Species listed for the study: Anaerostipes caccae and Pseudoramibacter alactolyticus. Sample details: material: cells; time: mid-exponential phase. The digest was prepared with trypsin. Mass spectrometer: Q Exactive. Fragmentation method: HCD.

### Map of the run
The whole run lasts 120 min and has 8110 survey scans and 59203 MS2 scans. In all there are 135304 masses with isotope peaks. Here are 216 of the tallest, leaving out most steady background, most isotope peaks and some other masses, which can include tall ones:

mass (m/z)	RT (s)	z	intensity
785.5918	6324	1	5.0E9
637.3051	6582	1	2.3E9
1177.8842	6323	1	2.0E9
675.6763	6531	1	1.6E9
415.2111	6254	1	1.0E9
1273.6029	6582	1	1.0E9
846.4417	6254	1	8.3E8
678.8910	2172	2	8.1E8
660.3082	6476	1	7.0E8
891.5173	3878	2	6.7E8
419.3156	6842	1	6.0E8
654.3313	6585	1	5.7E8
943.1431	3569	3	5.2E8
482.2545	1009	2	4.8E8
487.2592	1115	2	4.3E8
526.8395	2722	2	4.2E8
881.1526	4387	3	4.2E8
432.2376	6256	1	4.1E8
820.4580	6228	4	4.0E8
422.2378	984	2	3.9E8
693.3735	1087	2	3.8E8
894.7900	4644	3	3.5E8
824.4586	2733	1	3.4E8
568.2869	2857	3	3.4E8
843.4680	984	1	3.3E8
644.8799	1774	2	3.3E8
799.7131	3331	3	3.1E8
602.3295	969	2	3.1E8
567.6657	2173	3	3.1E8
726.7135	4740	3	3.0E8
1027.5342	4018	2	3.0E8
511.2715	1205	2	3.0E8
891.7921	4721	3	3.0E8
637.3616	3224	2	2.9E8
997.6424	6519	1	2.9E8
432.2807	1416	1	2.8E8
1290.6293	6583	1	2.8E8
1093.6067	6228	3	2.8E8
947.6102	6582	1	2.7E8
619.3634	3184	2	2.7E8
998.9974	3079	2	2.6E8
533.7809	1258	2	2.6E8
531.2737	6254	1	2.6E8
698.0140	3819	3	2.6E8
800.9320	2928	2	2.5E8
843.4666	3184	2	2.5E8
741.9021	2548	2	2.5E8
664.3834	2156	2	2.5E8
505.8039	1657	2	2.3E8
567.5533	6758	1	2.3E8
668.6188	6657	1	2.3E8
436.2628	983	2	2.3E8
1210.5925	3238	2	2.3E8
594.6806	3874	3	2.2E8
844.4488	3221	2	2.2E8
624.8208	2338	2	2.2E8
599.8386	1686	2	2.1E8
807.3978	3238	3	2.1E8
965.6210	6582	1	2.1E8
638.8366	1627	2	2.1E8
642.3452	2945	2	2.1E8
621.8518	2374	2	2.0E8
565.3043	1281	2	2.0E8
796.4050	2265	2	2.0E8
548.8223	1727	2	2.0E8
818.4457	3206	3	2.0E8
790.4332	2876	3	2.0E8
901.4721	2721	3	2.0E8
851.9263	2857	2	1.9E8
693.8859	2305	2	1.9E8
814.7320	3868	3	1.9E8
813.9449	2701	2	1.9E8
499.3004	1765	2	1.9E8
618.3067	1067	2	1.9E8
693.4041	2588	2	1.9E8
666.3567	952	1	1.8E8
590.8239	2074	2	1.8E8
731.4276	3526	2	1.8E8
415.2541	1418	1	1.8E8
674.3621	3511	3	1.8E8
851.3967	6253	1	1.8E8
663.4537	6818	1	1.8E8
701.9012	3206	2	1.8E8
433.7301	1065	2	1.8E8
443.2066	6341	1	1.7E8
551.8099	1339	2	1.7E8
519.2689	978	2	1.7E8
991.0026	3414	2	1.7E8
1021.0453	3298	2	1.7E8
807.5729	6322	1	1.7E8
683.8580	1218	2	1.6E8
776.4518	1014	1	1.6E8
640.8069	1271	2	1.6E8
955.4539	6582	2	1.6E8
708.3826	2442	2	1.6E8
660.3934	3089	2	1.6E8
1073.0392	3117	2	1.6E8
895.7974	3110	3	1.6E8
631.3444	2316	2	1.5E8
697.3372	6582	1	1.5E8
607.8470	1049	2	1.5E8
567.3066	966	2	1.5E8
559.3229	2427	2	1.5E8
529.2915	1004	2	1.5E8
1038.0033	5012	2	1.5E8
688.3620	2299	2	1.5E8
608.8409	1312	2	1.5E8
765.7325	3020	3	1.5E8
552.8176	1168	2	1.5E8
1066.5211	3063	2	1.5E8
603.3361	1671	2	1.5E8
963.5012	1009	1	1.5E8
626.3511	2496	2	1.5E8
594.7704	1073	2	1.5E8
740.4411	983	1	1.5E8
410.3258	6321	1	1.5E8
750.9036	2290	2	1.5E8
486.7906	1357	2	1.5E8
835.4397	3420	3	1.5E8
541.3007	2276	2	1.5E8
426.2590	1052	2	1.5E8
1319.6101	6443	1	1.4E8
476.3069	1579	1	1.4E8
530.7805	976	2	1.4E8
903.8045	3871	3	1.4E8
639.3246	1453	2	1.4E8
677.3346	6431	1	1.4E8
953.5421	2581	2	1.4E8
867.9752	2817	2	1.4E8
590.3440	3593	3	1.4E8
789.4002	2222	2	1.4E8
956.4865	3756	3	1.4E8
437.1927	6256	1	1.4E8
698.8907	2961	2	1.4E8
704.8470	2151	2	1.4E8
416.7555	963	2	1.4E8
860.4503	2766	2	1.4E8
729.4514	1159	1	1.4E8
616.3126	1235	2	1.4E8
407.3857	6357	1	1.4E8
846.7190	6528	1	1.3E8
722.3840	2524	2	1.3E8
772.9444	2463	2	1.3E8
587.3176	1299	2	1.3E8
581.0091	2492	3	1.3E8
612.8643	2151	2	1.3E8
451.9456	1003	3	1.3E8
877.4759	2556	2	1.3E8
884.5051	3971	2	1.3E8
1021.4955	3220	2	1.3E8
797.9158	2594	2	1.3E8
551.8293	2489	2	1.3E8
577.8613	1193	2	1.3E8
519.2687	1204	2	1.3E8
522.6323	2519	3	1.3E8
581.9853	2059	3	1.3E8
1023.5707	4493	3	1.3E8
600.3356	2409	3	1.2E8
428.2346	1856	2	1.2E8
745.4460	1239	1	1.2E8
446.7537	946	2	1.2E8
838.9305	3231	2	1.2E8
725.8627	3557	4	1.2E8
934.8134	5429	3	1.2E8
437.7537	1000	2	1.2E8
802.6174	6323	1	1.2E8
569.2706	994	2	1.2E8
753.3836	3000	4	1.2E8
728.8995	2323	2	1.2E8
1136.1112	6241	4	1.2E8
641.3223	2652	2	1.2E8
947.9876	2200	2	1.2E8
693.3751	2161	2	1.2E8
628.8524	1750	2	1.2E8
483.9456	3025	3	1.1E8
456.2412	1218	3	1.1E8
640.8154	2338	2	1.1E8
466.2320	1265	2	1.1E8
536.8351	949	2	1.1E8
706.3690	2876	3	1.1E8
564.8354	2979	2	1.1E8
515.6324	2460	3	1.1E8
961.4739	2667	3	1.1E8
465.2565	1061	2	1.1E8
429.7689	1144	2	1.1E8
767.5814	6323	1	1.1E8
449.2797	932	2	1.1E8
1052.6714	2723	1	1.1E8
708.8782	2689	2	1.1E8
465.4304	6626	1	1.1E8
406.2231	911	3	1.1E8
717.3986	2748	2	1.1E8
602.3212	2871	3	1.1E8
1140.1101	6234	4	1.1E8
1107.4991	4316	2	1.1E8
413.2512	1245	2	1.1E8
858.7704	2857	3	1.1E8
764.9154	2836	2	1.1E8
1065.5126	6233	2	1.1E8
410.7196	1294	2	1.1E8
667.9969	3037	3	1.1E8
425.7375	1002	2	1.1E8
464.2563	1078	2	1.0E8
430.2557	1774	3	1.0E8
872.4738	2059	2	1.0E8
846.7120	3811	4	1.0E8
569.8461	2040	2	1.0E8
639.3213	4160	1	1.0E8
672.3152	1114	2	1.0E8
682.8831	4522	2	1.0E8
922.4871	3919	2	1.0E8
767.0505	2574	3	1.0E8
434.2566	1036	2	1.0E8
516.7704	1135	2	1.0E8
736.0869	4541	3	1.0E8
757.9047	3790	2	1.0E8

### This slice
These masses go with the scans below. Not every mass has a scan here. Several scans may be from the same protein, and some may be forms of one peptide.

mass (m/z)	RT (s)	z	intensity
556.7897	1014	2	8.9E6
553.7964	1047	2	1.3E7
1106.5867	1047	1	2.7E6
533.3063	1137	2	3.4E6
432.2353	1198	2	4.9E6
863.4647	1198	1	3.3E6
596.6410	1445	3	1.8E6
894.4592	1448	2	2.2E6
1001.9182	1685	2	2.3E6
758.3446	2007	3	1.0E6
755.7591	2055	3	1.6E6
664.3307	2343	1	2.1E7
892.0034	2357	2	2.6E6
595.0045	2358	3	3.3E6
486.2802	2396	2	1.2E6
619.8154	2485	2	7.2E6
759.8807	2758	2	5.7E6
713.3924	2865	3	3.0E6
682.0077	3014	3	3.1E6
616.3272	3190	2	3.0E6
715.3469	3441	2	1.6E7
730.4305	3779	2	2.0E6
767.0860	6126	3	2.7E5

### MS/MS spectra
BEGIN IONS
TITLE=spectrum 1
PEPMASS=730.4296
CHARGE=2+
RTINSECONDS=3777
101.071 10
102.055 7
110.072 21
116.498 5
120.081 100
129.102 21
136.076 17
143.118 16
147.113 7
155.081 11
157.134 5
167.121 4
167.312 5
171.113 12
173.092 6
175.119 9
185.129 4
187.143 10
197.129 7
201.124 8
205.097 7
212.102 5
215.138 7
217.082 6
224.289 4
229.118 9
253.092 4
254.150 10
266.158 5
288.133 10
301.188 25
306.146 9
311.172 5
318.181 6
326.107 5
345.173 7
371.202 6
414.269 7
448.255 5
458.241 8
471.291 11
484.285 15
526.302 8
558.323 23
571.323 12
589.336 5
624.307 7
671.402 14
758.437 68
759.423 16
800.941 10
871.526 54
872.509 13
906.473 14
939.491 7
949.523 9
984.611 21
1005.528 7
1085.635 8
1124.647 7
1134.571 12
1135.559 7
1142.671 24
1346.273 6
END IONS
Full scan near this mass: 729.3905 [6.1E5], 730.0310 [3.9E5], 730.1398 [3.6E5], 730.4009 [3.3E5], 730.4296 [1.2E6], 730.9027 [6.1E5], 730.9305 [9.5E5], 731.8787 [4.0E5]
Proposed peptide: GLFGTLISISGIGPK
Conf.: confident, 99%
Close rivals: -
Assigned peaks:
* 120.081 = imm(F)
* 129.102 = y1-H2O
* 143.118 = a2
* 147.113 = y1
* 155.081 = int. GP
* 171.113 = b2
* 187.143 = int. TL-CO
* 197.129 = int. TL-H2O
* 201.124 = int. IS
* 205.097 = int. FG
* 215.138 = int. TL
* 288.133 = int. FGT-H2O
* 301.188 = y3
* 306.146 = int. FGT
* 318.181 = b3
* 414.269 = y4
* 458.241 = b5-H2O
* 471.291 = y5
* 558.323 = y6
* 571.323 = b6-H2O
* 589.336 = b6
* 671.402 = y7
* 758.437 = y8
* 871.526 = y9
* 984.611 = y10
* 1085.635 = y11
* 1124.647 = y12-H2O
* 1142.671 = y12

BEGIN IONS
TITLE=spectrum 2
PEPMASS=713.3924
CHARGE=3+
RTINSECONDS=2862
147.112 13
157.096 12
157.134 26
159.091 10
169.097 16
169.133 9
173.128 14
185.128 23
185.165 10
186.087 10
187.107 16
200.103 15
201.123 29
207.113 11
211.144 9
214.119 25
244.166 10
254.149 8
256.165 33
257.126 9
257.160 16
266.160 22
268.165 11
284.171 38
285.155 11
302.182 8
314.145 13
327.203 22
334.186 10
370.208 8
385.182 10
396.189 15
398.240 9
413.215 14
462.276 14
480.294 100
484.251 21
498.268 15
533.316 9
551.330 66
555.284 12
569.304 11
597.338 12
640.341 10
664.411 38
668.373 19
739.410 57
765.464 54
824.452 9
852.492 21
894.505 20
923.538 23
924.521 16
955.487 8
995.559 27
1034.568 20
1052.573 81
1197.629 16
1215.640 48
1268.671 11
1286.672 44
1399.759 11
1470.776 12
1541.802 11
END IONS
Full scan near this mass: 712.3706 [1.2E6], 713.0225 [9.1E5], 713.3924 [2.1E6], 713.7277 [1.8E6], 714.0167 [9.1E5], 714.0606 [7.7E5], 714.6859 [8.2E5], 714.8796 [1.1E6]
Proposed peptide: VGGAQAIAALAYGTETIAPVHK
Conf.: confident, 99%
Close rivals: -
Assigned peaks:
* 147.112 = y1
* 157.096 = b2
* 157.134 = int. AI-CO
* 169.097 = int. AP
* 185.128 = int. AI
* 186.087 = int. GGA
* 200.103 = int. AQ
* 214.119 = b3
* 256.165 = int. AIA
* 257.126 = int. GAQ
* 257.160 = a4
* 266.160 = y2-H2O
* 268.165 = int. APV
* 284.171 = y2
* 285.155 = b4
* 314.145 = int. GGAQ
* 327.203 = int. AIAA
* 334.186 = int. PVH
* 396.189 = b5-NH3
* 413.215 = b5
* 480.294 = y4
* 484.251 = b6
* 551.330 = y5
* 597.338 = b7
* 664.411 = y6
* 668.373 = b8
* 739.410 = b9
* 765.464 = y7
* 852.492 = b10
* 894.505 = y8
* 923.538 = b11
* 995.559 = y9
* 1034.568 = y10-H2O
* 1052.573 = y10
* 1197.629 = y11-H2O
* 1215.640 = y11
* 1268.671 = y12-H2O
* 1286.672 = y12
* 1399.759 = y13

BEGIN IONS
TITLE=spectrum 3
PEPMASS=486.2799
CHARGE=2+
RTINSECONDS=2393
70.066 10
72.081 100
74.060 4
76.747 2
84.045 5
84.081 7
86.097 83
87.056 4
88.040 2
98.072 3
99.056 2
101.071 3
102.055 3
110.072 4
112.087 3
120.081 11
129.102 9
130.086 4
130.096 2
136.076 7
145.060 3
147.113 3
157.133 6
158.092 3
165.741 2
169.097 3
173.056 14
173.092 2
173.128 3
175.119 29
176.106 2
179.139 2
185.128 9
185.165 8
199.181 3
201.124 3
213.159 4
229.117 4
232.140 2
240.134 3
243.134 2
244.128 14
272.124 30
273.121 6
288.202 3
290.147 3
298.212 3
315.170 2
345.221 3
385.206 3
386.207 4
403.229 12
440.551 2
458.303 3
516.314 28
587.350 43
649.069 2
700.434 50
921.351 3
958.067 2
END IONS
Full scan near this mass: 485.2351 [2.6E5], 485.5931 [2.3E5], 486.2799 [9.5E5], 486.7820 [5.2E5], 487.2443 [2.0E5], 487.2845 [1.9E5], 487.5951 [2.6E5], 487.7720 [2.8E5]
Proposed peptide: DGVLAIIDR
Conf.: confident, 99%
Close rivals: -
Assigned peaks:
* 72.081 = imm(V)
* 86.097 = imm(L/I)
* 88.040 = a1
* 112.087 = imm(R-NH3)
* 145.060 = a2
* 157.133 = int. LA-CO
* 158.092 = y1-NH3
* 173.056 = b2
* 175.119 = y1
* 185.128 = int. LA
* 185.165 = int. VL-CO
* 201.124 = int. ID-CO
* 213.159 = int. VL
* 229.117 = int. ID
* 244.128 = a3
* 272.124 = b3
* 273.121 = y2-NH3
* 290.147 = y2
* 298.212 = int. LAI
* 385.206 = b4
* 403.229 = y3
* 516.314 = y4
* 587.350 = y5
* 700.434 = y6

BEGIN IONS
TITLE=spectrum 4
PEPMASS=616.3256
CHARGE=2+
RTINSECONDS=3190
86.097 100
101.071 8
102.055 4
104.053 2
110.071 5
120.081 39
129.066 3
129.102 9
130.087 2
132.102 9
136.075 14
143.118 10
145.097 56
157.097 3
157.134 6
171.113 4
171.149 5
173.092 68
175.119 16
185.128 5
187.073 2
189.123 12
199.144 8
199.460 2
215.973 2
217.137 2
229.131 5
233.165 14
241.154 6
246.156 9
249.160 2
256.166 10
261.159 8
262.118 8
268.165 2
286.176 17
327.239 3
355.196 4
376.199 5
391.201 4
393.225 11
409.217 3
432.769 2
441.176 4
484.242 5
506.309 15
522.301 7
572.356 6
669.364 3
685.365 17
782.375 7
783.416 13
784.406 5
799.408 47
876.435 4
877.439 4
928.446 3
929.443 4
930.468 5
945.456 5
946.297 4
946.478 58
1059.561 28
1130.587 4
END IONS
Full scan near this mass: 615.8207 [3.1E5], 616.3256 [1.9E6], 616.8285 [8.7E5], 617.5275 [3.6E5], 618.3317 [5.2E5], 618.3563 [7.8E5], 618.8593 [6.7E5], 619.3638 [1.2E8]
Proposed peptide: TALVWNDEKR
Conf.: confident, 98%
Close rivals: -
Assigned peaks:
* 86.097 = imm(L/I)
* 102.055 = imm(E)
* 145.097 = a2
* 157.134 = int. AL-CO
* 173.092 = b2
* 175.119 = y1
* 185.128 = int. AL
* 268.165 = b3-H2O
* 286.176 = b3
* 685.365 = b6
* 782.375 = b7-H2O
* 929.443 = b8
* 946.478 = y7
* 1059.561 = y8
* 1130.587 = y9

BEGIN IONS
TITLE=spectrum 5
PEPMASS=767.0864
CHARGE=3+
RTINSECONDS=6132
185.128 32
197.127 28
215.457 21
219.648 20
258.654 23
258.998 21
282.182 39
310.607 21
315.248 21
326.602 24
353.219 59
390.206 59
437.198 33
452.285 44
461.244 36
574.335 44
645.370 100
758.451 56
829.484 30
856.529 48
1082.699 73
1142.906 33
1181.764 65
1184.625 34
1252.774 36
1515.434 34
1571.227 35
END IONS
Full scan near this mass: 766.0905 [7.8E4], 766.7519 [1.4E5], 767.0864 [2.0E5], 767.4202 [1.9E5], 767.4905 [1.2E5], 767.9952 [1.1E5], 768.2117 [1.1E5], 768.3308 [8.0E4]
Proposed peptide: ALAPDMTIEELLTAALALAASGR picked at isotope +1
Conf.: fairly confident, 90%
Close rivals: -
Assigned peaks:
* 185.128 = b2
* 282.182 = int. LAP
* 353.219 = b4
* 390.206 = y4
* 461.244 = y5
* 574.335 = y6
* 645.370 = y7
* 758.451 = y8
* 829.484 = y9

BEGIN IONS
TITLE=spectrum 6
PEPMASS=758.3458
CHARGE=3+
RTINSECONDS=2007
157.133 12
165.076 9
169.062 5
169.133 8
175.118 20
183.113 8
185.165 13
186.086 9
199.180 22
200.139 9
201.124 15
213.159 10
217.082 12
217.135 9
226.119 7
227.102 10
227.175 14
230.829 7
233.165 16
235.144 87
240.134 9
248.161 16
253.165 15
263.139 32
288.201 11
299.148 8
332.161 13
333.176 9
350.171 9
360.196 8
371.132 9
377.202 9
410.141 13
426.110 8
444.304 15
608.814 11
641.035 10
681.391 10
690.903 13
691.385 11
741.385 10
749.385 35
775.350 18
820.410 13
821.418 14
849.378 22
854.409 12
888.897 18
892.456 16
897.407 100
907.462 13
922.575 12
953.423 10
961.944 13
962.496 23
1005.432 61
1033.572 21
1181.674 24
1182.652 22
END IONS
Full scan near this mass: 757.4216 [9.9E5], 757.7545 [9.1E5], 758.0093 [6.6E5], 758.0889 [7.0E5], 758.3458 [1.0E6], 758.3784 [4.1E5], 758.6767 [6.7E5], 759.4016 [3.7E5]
Proposed peptide: YVSEPFGGEC[+57.0215]C[+57.0215]NAEIDRLR picked at isotope +1
Conf.: fairly confident, 90%
Close rivals: -
Assigned peaks:
* 175.118 = y1
* 186.086 = int. NA
* 217.082 = int. SE
* 227.102 = int. EP
* 235.144 = a2
* 263.139 = b2
* 288.201 = y2
* 332.161 = b3-H2O
* 350.171 = b3
* 444.304 = y3
* 775.350 = y13^2
* 888.897 = y15-NH3^2
* 897.407 = y15^2
* 953.423 = y16-NH3^2
* 961.944 = y16^2
* 1005.432 = y17^2

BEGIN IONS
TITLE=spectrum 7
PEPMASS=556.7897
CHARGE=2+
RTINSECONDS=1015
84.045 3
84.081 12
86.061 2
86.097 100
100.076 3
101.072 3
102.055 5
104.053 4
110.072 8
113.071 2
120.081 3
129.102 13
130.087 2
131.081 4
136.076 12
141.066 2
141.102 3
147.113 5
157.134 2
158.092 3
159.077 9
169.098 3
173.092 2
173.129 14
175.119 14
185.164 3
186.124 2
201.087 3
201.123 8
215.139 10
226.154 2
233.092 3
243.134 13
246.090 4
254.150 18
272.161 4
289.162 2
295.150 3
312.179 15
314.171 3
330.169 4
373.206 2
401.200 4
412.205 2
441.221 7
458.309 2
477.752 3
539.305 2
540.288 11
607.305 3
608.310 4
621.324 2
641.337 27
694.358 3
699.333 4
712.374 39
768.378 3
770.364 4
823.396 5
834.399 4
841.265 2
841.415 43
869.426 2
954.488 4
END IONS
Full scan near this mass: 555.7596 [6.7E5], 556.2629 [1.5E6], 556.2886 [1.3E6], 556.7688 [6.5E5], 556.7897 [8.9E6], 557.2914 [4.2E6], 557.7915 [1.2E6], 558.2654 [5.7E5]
Proposed peptide: ASIEATVEHR
Conf.: confident, 99%
Close rivals: -
Assigned peaks:
* 84.045 = imm(E-H2O)
* 86.097 = imm(L/I)
* 102.055 = imm(E)
* 110.072 = imm(H)
* 131.081 = a2
* 141.066 = b2-H2O
* 158.092 = y1-NH3
* 159.077 = b2
* 173.092 = int. AT
* 173.129 = int. SI-CO
* 175.119 = y1
* 201.087 = int. EA
* 201.123 = int. SI
* 215.139 = int. IE-CO
* 243.134 = int. IE
* 254.150 = b3-H2O
* 272.161 = b3
* 295.150 = y2-NH3
* 312.179 = y2
* 314.171 = int. IEA
* 330.169 = int. SIE
* 373.206 = a4
* 401.200 = b4
* 412.205 = y7-H2O^2
* 441.221 = y3
* 477.752 = y8^2
* 540.288 = y4
* 641.337 = y5
* 694.358 = y6-H2O
* 712.374 = y6
* 841.415 = y7

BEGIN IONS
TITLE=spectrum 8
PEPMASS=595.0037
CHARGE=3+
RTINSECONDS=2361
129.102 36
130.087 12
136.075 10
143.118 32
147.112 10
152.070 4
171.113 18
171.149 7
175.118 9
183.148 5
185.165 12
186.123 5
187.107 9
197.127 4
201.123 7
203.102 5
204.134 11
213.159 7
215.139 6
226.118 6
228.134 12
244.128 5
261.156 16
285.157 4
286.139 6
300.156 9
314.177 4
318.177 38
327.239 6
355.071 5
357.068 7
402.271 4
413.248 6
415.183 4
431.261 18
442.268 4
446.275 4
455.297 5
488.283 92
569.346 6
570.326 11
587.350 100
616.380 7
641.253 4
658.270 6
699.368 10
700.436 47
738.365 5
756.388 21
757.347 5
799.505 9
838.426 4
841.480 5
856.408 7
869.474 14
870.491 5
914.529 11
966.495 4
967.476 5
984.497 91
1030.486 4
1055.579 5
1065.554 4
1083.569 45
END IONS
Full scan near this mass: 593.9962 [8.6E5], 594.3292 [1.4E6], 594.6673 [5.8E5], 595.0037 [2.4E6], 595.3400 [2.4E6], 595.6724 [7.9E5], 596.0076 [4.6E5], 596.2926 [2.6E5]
Proposed peptide: KVVQDEGLDVIVGIGGGK
Conf.: confident, 99%
Close rivals: -
Assigned peaks:
* 129.102 = y1-H2O
* 130.087 = y1-NH3
* 143.118 = int. GL-CO
* 147.112 = y1
* 171.113 = int. GL
* 185.165 = int. VI-CO
* 186.123 = y2-H2O
* 187.107 = y2-NH3
* 204.134 = y2
* 213.159 = int. VI
* 228.134 = int. VQ
* 244.128 = y3-NH3
* 261.156 = y3
* 285.157 = int. GIGG
* 286.139 = int. GLD
* 300.156 = int. EGL
* 318.177 = y4
* 327.239 = b3
* 415.183 = int. DEGL
* 431.261 = y5
* 455.297 = b4
* 488.283 = y6
* 570.326 = b5
* 587.350 = y7
* 699.368 = b6
* 700.436 = y8
* 756.388 = b7
* 799.505 = y9
* 841.480 = a8
* 869.474 = b8
* 914.529 = y10
* 966.495 = b9-H2O
* 967.476 = b9-NH3
* 984.497 = b9
* 1055.579 = a10
* 1065.554 = b10-H2O
* 1083.569 = b10

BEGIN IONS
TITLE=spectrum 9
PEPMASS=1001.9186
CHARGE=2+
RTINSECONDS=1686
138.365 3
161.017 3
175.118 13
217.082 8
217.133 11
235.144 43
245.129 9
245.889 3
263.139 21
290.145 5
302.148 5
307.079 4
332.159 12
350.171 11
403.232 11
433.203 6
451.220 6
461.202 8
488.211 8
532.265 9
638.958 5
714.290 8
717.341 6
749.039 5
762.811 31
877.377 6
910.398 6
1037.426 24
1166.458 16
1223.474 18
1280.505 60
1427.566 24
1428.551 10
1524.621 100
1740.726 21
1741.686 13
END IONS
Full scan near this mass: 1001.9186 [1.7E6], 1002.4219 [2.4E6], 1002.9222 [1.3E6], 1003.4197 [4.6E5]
Proposed peptide: YVSEPFGGEC[+57.0215]C[+57.0215]NAEIDR
Conf.: confident, 99%
Close rivals: -
Assigned peaks:
* 175.118 = y1
* 217.082 = int. SE
* 235.144 = a2
* 245.129 = b2-H2O
* 263.139 = b2
* 290.145 = y2
* 302.148 = int. PFG
* 332.159 = b3-H2O
* 350.171 = b3
* 403.232 = y3
* 461.202 = b4-H2O
* 488.211 = int. PFGGE
* 532.265 = y4
* 714.290 = y12^2
* 717.341 = y6
* 762.811 = y13^2
* 877.377 = y7
* 1037.426 = y8
* 1166.458 = y9
* 1223.474 = y10
* 1280.505 = y11
* 1427.566 = y12
* 1524.621 = y13
* 1740.726 = y15

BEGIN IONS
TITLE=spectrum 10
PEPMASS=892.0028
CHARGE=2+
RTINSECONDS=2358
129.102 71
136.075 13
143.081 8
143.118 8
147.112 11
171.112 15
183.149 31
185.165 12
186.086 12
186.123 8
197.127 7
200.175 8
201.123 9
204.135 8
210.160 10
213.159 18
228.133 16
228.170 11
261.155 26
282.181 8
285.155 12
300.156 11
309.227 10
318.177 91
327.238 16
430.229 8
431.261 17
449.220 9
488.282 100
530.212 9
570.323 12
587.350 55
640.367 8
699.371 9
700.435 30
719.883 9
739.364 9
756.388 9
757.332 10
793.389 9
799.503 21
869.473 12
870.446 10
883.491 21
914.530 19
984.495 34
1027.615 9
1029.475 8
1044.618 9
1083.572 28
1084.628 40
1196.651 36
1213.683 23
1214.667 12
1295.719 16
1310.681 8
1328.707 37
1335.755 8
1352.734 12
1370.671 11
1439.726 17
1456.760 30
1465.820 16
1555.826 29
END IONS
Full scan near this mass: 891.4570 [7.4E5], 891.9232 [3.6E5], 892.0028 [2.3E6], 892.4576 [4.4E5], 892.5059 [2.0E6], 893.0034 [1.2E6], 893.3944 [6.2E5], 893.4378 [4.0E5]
The same neutral mass as scan 8, at another charge and at about the same time. The peaks in common include scan 8's y3, y4, y5, y6, y7, y8, y9 and y10.
Proposed peptide: KVVQDEGLDVIVGIGGGK
Conf.: confident, 99%
Close rivals: -
Assigned peaks:
* 129.102 = y1-H2O
* 143.118 = int. GL-CO
* 147.112 = y1
* 171.112 = int. GL
* 185.165 = int. VI-CO
* 186.123 = y2-H2O
* 200.175 = a2
* 204.135 = y2
* 210.160 = b2-H2O
* 213.159 = int. VI
* 228.133 = int. VQ
* 228.170 = b2
* 261.155 = y3
* 285.155 = int. GIGG
* 300.156 = int. EGL
* 309.227 = b3-H2O
* 318.177 = y4
* 327.238 = b3
* 431.261 = y5
* 488.282 = y6
* 570.323 = b5
* 587.350 = y7
* 699.371 = b6
* 700.435 = y8
* 719.883 = y15-H2O^2
* 739.364 = b7-NH3
* 756.388 = b7
* 799.503 = y9
* 869.473 = b8
* 883.491 = p-NH3^2
* 914.530 = y10
* 984.495 = b9
* 1027.615 = y11
* 1083.572 = b10
* 1084.628 = y12
* 1196.651 = b11
* 1213.683 = y13
* 1295.719 = b12
* 1310.681 = y14-H2O
* 1328.707 = y14
* 1352.734 = b13
* 1439.726 = y15-NH3
* 1456.760 = y15
* 1465.820 = b14
* 1555.826 = y16

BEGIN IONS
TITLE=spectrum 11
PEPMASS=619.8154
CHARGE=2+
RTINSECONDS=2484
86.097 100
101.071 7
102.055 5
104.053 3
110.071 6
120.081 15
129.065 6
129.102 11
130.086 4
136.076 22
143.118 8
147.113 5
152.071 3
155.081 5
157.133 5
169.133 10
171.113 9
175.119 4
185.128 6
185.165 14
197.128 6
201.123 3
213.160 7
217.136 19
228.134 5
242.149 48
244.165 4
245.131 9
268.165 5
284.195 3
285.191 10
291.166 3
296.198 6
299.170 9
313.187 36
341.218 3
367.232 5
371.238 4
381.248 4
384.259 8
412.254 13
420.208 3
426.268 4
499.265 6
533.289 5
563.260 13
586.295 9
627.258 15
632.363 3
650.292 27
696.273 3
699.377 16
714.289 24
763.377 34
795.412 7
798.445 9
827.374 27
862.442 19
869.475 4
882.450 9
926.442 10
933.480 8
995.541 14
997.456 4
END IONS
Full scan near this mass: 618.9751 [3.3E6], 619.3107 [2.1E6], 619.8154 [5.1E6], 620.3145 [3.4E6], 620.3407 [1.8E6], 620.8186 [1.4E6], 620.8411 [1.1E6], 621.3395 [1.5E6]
Proposed peptide: GALAVLSGTM[+15.9949]M[+15.9949]R
Conf.: confident, 99%
Close rivals: -
Assigned peaks:
* 86.097 = imm(L/I)
* 101.071 = a2
* 104.053 = imm(M)
* 129.065 = b2
* 143.118 = int. AV-CO
* 157.133 = int. AL-CO
* 171.113 = int. AV
* 175.119 = y1
* 185.128 = int. AL
* 185.165 = int. VL-CO
* 201.123 = int. LS
* 213.160 = int. VL
* 242.149 = b3
* 284.195 = int. LAV
* 285.191 = a4
* 313.187 = b4
* 384.259 = a5
* 412.254 = b5
* 563.260 = y5-CH4SO
* 627.258 = y5
* 650.292 = y6-CH4SO
* 696.273 = y6-H2O
* 714.289 = y6
* 763.377 = y7-CH4SO
* 827.374 = y7
* 862.442 = y8-CH4SO
* 926.442 = y8
* 933.480 = y9-CH4SO

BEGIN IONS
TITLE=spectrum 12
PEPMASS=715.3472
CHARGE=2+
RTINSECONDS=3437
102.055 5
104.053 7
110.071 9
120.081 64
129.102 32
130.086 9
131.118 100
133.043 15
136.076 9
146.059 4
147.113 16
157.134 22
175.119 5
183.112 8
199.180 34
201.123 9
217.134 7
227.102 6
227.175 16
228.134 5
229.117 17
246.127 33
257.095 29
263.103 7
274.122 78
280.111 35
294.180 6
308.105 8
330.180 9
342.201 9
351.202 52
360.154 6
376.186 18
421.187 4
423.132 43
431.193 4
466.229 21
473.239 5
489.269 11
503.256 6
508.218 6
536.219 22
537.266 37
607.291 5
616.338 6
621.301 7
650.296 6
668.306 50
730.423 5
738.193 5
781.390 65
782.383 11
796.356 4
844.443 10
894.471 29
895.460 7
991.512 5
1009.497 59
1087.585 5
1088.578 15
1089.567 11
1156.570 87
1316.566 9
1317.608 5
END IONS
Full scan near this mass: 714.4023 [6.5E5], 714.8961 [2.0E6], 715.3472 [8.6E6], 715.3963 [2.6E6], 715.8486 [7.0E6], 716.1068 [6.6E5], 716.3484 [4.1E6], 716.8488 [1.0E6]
Proposed peptide: LC[+57.0215]FDILMADGFK
Conf.: confident, 99%
Close rivals: -
Assigned peaks:
* 104.053 = imm(M)
* 120.081 = imm(F)
* 129.102 = y1-H2O
* 130.086 = y1-NH3
* 133.043 = imm(C(cam))
* 147.113 = y1
* 199.180 = int. IL-CO
* 201.123 = int. DI-CO
* 227.175 = int. IL
* 229.117 = int. DI
* 246.127 = a2
* 263.103 = int. FD
* 274.122 = b2
* 280.111 = int. C[+57.0215]F-CO
* 294.180 = y2
* 308.105 = int. C[+57.0215]F
* 342.201 = int. DIL
* 351.202 = y3
* 376.186 = int. FDI
* 421.187 = b3
* 423.132 = int. C[+57.0215]FD
* 431.193 = int. LMAD
* 466.229 = y4
* 473.239 = int. DILM
* 489.269 = int. FDIL
* 508.218 = a4
* 536.219 = b4
* 537.266 = y5
* 650.296 = y6-H2O
* 668.306 = y6
* 781.390 = y7
* 894.471 = y8
* 1009.497 = y9
* 1156.570 = y10

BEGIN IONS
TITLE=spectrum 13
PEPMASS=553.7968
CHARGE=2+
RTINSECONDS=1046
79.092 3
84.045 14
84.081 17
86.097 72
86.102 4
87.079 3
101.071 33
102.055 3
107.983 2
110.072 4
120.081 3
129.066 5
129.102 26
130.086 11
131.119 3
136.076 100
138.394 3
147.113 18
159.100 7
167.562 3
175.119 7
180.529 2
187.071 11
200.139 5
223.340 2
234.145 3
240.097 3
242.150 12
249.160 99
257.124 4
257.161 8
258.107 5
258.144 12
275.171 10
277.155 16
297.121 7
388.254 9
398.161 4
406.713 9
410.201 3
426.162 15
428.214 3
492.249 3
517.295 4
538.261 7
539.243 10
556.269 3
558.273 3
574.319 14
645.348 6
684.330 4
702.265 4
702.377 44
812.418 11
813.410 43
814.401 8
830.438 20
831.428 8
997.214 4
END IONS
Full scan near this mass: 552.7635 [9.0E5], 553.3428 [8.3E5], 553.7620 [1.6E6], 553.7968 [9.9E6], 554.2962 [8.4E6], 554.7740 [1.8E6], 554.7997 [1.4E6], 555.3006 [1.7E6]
Proposed peptide: YIQGAGELQK
Conf.: confident, 99%
Close rivals: -
Assigned peaks:
* 84.045 = imm(E-H2O)
* 84.081 = imm(K-NH3)
* 86.097 = imm(L/I)
* 101.071 = imm(Q)
* 102.055 = imm(E)
* 129.066 = int. GA
* 129.102 = y1-H2O
* 130.086 = y1-NH3
* 136.076 = imm(Y)
* 147.113 = y1
* 187.071 = int. GE
* 240.097 = int. AGE-H2O
* 242.150 = int. IQ
* 249.160 = a2
* 257.124 = int. QGA
* 257.161 = y2-H2O
* 258.107 = int. AGE
* 258.144 = y2-NH3
* 275.171 = y2
* 277.155 = b2
* 388.254 = y3
* 406.713 = y8-H2O^2
* 428.214 = int. GELQ
* 517.295 = y4
* 574.319 = y5
* 702.377 = y7
* 812.418 = y8-H2O
* 813.410 = y8-NH3
* 814.401 = b8-H2O
* 830.438 = y8

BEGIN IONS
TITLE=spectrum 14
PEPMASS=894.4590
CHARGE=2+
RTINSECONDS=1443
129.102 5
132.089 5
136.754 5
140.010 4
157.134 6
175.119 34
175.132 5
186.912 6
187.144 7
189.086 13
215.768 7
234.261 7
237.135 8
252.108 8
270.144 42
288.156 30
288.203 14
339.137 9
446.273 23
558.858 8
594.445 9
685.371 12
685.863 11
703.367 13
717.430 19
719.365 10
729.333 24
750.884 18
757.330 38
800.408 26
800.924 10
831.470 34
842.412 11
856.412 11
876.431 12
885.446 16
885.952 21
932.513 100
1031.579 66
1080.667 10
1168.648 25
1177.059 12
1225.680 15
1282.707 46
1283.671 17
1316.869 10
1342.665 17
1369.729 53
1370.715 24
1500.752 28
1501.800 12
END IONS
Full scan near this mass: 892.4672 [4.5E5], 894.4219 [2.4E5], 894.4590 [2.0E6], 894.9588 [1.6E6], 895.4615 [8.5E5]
Proposed peptide: STVMSGGHVTNSAISLAR
Conf.: confident, 99%
Close rivals: -
Assigned peaks:
* 175.119 = y1
* 189.086 = b2
* 237.135 = int. HV
* 252.108 = int. GGH
* 270.144 = b3-H2O
* 288.156 = b3
* 446.273 = y4
* 685.371 = y14^2
* 717.430 = y7
* 729.333 = a8
* 750.884 = y15^2
* 757.330 = b8
* 800.408 = y16^2
* 831.470 = y8
* 842.412 = y17-NH3^2
* 856.412 = b9
* 885.446 = p-H2O^2
* 885.952 = p-NH3^2
* 932.513 = y9
* 1031.579 = y10
* 1168.648 = y11
* 1225.680 = y12
* 1282.707 = y13
* 1342.665 = b14
* 1369.729 = y14
* 1500.752 = y15

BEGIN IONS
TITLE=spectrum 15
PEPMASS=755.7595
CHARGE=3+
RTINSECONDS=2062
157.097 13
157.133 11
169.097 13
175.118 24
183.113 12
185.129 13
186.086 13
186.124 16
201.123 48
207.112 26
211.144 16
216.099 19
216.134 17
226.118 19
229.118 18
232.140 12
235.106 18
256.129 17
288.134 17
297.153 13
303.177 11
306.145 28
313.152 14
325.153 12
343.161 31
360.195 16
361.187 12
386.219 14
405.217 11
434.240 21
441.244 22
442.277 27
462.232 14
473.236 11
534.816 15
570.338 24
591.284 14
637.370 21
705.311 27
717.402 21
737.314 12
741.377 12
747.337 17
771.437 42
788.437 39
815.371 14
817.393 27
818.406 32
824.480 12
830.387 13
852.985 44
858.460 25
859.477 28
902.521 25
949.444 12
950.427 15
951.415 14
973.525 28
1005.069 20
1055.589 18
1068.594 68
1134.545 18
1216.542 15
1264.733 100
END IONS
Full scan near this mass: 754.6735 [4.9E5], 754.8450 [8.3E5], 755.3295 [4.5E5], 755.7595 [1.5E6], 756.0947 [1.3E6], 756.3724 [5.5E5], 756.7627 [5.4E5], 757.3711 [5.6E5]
Proposed peptide: GVTGFVGPASKPVPLSPEELRK
Conf.: fairly confident, 90%
Close rivals: -
Assigned peaks:
* 157.097 = b2
* 226.118 = int. GPA
* 256.129 = int. PAS
* 297.153 = b4-H2O
* 313.152 = int. GPAS
* 361.187 = int. GFVG
* 386.219 = y6^2
* 434.240 = a5
* 462.232 = b5
* 534.816 = y9^2
* 771.437 = y6
* 824.480 = y15^2
* 852.985 = y16^2
* 858.460 = y7
* 902.521 = y17^2
* 973.525 = b20-NH3^2
* 1068.594 = y9
* 1264.733 = y11
Likely interfering peptide: ASFAC[+57.0215]NAAFGAPIGR, charge 2, m/z 755.37; its peaks: y1 175.118, y2 232.140, b3 306.145, y4 442.277, y6 570.338, y7 717.402, y8 788.437, y9 859.477

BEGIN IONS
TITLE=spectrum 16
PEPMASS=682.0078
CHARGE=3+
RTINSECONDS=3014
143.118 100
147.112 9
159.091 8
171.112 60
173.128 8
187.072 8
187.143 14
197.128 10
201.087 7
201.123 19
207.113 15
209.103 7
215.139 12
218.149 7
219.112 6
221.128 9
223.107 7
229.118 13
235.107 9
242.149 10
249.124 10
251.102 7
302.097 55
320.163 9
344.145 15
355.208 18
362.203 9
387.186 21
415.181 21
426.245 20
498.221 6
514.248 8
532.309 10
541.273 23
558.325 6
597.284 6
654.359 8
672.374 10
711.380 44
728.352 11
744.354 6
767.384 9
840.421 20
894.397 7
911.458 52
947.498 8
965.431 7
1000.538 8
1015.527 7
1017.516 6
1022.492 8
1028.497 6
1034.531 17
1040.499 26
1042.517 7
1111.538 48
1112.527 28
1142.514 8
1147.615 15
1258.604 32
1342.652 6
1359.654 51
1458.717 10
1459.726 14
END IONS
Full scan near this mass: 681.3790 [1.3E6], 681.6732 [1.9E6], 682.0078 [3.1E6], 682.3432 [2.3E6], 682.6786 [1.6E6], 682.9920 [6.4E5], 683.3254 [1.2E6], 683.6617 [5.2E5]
Proposed peptide: AVADDIVTFAEAEGLDAHAK picked at isotope +1
Conf.: confident, 99%
Close rivals: -
Assigned peaks:
* 143.118 = a2
* 147.112 = y1
* 171.112 = b2
* 187.072 = int. AD
* 201.087 = int. AE
* 201.123 = y2-NH3
* 209.103 = int. AH
* 218.149 = y2
* 219.112 = int. FA
* 221.128 = int. TF-CO
* 229.118 = int. DI
* 242.149 = b3
* 249.124 = int. TF
* 302.097 = int. ADD
* 344.145 = int. DDI
* 355.208 = y3
* 415.181 = int. ADDI
* 426.245 = y4
* 541.273 = y5
* 654.359 = y6
* 711.380 = y7
* 767.384 = b8-H2O
* 840.421 = y8
* 911.458 = y9
* 1022.492 = y10-H2O
* 1040.499 = y10
* 1111.538 = y11
* 1258.604 = y12
* 1359.654 = y13
* 1458.717 = y14
* 1459.726 = y14 M+1

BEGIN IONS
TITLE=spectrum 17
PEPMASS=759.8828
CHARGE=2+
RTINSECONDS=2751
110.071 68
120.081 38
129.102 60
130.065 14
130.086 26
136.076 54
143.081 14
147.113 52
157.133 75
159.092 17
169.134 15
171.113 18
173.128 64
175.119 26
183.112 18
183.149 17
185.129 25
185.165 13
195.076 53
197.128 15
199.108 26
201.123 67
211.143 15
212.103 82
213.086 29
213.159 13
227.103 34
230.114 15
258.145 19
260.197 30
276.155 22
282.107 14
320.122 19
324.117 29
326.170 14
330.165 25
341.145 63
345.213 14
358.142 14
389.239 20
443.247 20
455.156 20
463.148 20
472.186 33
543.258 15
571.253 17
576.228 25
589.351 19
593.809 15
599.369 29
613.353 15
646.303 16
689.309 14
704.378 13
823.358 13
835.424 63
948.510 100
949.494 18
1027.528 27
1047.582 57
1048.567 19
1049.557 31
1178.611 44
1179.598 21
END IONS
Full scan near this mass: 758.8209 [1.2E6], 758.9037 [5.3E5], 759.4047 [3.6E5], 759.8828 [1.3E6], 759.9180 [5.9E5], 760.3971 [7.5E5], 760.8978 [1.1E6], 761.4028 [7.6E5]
Proposed peptide: NPEMVIMDTDIIK
Conf.: confident, 99%
Close rivals: -
Assigned peaks:
* 129.102 = y1-H2O
* 130.086 = y1-NH3
* 147.113 = y1
* 195.076 = b2-NH3
* 212.103 = b2
* 260.197 = y2
* 324.117 = b3-NH3
* 330.165 = int. TDI
* 341.145 = b3
* 358.142 = int. PEM
* 443.247 = int. TDII
* 455.156 = b4-NH3
* 463.148 = int. MDTD
* 472.186 = b4
* 543.258 = a5
* 571.253 = b5
* 589.351 = y5
* 704.378 = y6
* 835.424 = y7
* 948.510 = y8
* 1047.582 = y9
* 1178.611 = y10

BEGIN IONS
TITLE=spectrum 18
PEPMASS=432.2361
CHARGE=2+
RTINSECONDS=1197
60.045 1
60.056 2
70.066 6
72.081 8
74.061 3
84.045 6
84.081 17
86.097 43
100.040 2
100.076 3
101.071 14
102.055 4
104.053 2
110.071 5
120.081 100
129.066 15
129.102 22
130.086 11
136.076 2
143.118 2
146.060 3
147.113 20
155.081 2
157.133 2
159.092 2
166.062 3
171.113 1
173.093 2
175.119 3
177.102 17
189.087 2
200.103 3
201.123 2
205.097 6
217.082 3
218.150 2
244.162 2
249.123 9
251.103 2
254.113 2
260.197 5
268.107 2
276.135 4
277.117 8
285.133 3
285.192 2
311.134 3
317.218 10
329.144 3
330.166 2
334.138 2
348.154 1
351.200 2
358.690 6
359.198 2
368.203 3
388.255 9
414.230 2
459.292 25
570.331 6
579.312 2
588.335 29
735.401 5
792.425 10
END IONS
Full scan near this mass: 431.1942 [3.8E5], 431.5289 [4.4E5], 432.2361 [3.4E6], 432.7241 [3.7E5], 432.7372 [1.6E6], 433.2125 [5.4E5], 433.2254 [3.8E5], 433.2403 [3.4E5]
Proposed peptide: AGFEAAGLK
Conf.: confident, 99%
Close rivals: -
Assigned peaks:
* 84.045 = imm(E-H2O)
* 84.081 = imm(K-NH3)
* 86.097 = imm(L/I)
* 101.071 = a2
* 102.055 = imm(E)
* 120.081 = imm(F)
* 129.066 = b2
* 129.102 = y1-H2O
* 130.086 = y1-NH3
* 143.118 = int. GL-CO
* 147.113 = y1
* 171.113 = int. GL
* 177.102 = int. GF-CO
* 200.103 = int. AAG
* 205.097 = int. GF
* 249.123 = int. FE-CO
* 260.197 = y2
* 276.135 = b3
* 277.117 = int. FE
* 317.218 = y3
* 329.144 = int. EAAG
* 334.138 = int. GFE
* 348.154 = int. FEA
* 359.198 = y7-H2O^2
* 368.203 = y7^2
* 388.255 = y4
* 459.292 = y5
* 588.335 = y6
* 735.401 = y7
* 792.425 = y8

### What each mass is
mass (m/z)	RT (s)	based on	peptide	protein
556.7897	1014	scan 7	ASIEATVEHR	nusG
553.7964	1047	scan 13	YIQGAGELQK	Glycerol dehydrogenase (E6MGG2)
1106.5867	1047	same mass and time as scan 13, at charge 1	YIQGAGELQK	Glycerol dehydrogenase (E6MGG2)
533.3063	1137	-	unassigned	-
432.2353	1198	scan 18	AGFEAAGLK	Glycerol dehydrogenase (E6MGG2)
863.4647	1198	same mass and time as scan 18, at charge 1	AGFEAAGLK	Glycerol dehydrogenase (E6MGG2)
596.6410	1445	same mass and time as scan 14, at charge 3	STVMSGGHVTNSAISLAR	Glycerol dehydrogenase (E6MGG2)
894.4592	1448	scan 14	STVMSGGHVTNSAISLAR	Glycerol dehydrogenase (E6MGG2)
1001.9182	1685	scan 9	YVSEPFGGEC[+57.0215]C[+57.0215]NAEIDR	Glycerol dehydrogenase (E6MGG2)
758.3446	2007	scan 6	YVSEPFGGEC[+57.0215]C[+57.0215]NAEIDRLR picked at isotope +1	Glycerol dehydrogenase (E6MGG2)
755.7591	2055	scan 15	GVTGFVGPASKPVPLSPEELRK	nusG
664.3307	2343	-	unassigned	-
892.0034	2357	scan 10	KVVQDEGLDVIVGIGGGK	Glycerol dehydrogenase (E6MGG2)
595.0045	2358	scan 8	KVVQDEGLDVIVGIGGGK	Glycerol dehydrogenase (E6MGG2)
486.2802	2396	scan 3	DGVLAIIDR	hisD
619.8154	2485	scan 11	GALAVLSGTM[+15.9949]M[+15.9949]R	Glycerol dehydrogenase (E6MGG2)
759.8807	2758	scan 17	NPEMVIMDTDIIK	Glycerol dehydrogenase (E6MGG2)
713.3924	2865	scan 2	VGGAQAIAALAYGTETIAPVHK	hisD
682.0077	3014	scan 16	AVADDIVTFAEAEGLDAHAK picked at isotope +1	hisD
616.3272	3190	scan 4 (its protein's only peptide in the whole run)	TALVWNDEKR	AMP-binding enzyme (E6MHE0) (rests on one peptide)
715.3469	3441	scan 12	LC[+57.0215]FDILMADGFK	Glycerol dehydrogenase (E6MGG2)
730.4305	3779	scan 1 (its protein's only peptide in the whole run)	GLFGTLISISGIGPK	ruvA (rests on one peptide)
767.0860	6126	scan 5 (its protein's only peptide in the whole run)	ALAPDMTIEELLTAALALAASGR picked at isotope +1	ruvA (rests on one peptide)

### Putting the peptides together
- Scans 1 and 5: 2 peptides of Holliday junction branch migration complex subunit RuvA (ruvA, E6MDZ8). These scans cover residues 97-111 and 209-231 of its 231 residues.
- Scans 2, 3 and 16: 3 peptides of Histidinol dehydrogenase (hisD, E6MGI4). These scans cover residues 29-37, 183-204 and 400-419 of its 429 residues.
- Scans 6, 8, 9, 10, 11, 12, 13, 14, 17 and 18: 9 peptides of Glycerol dehydrogenase (HMP0721_1095, E6MGG2). These scans cover residues 11-20, 31-42, 50-95, 146-158 and 187-216 of its 366 residues.
- Scans 7 and 15: 2 peptides of Transcription termination/antitermination protein NusG (nusG, E6MHT3). These scans cover residues 26-35 and 90-111 of its 179 residues.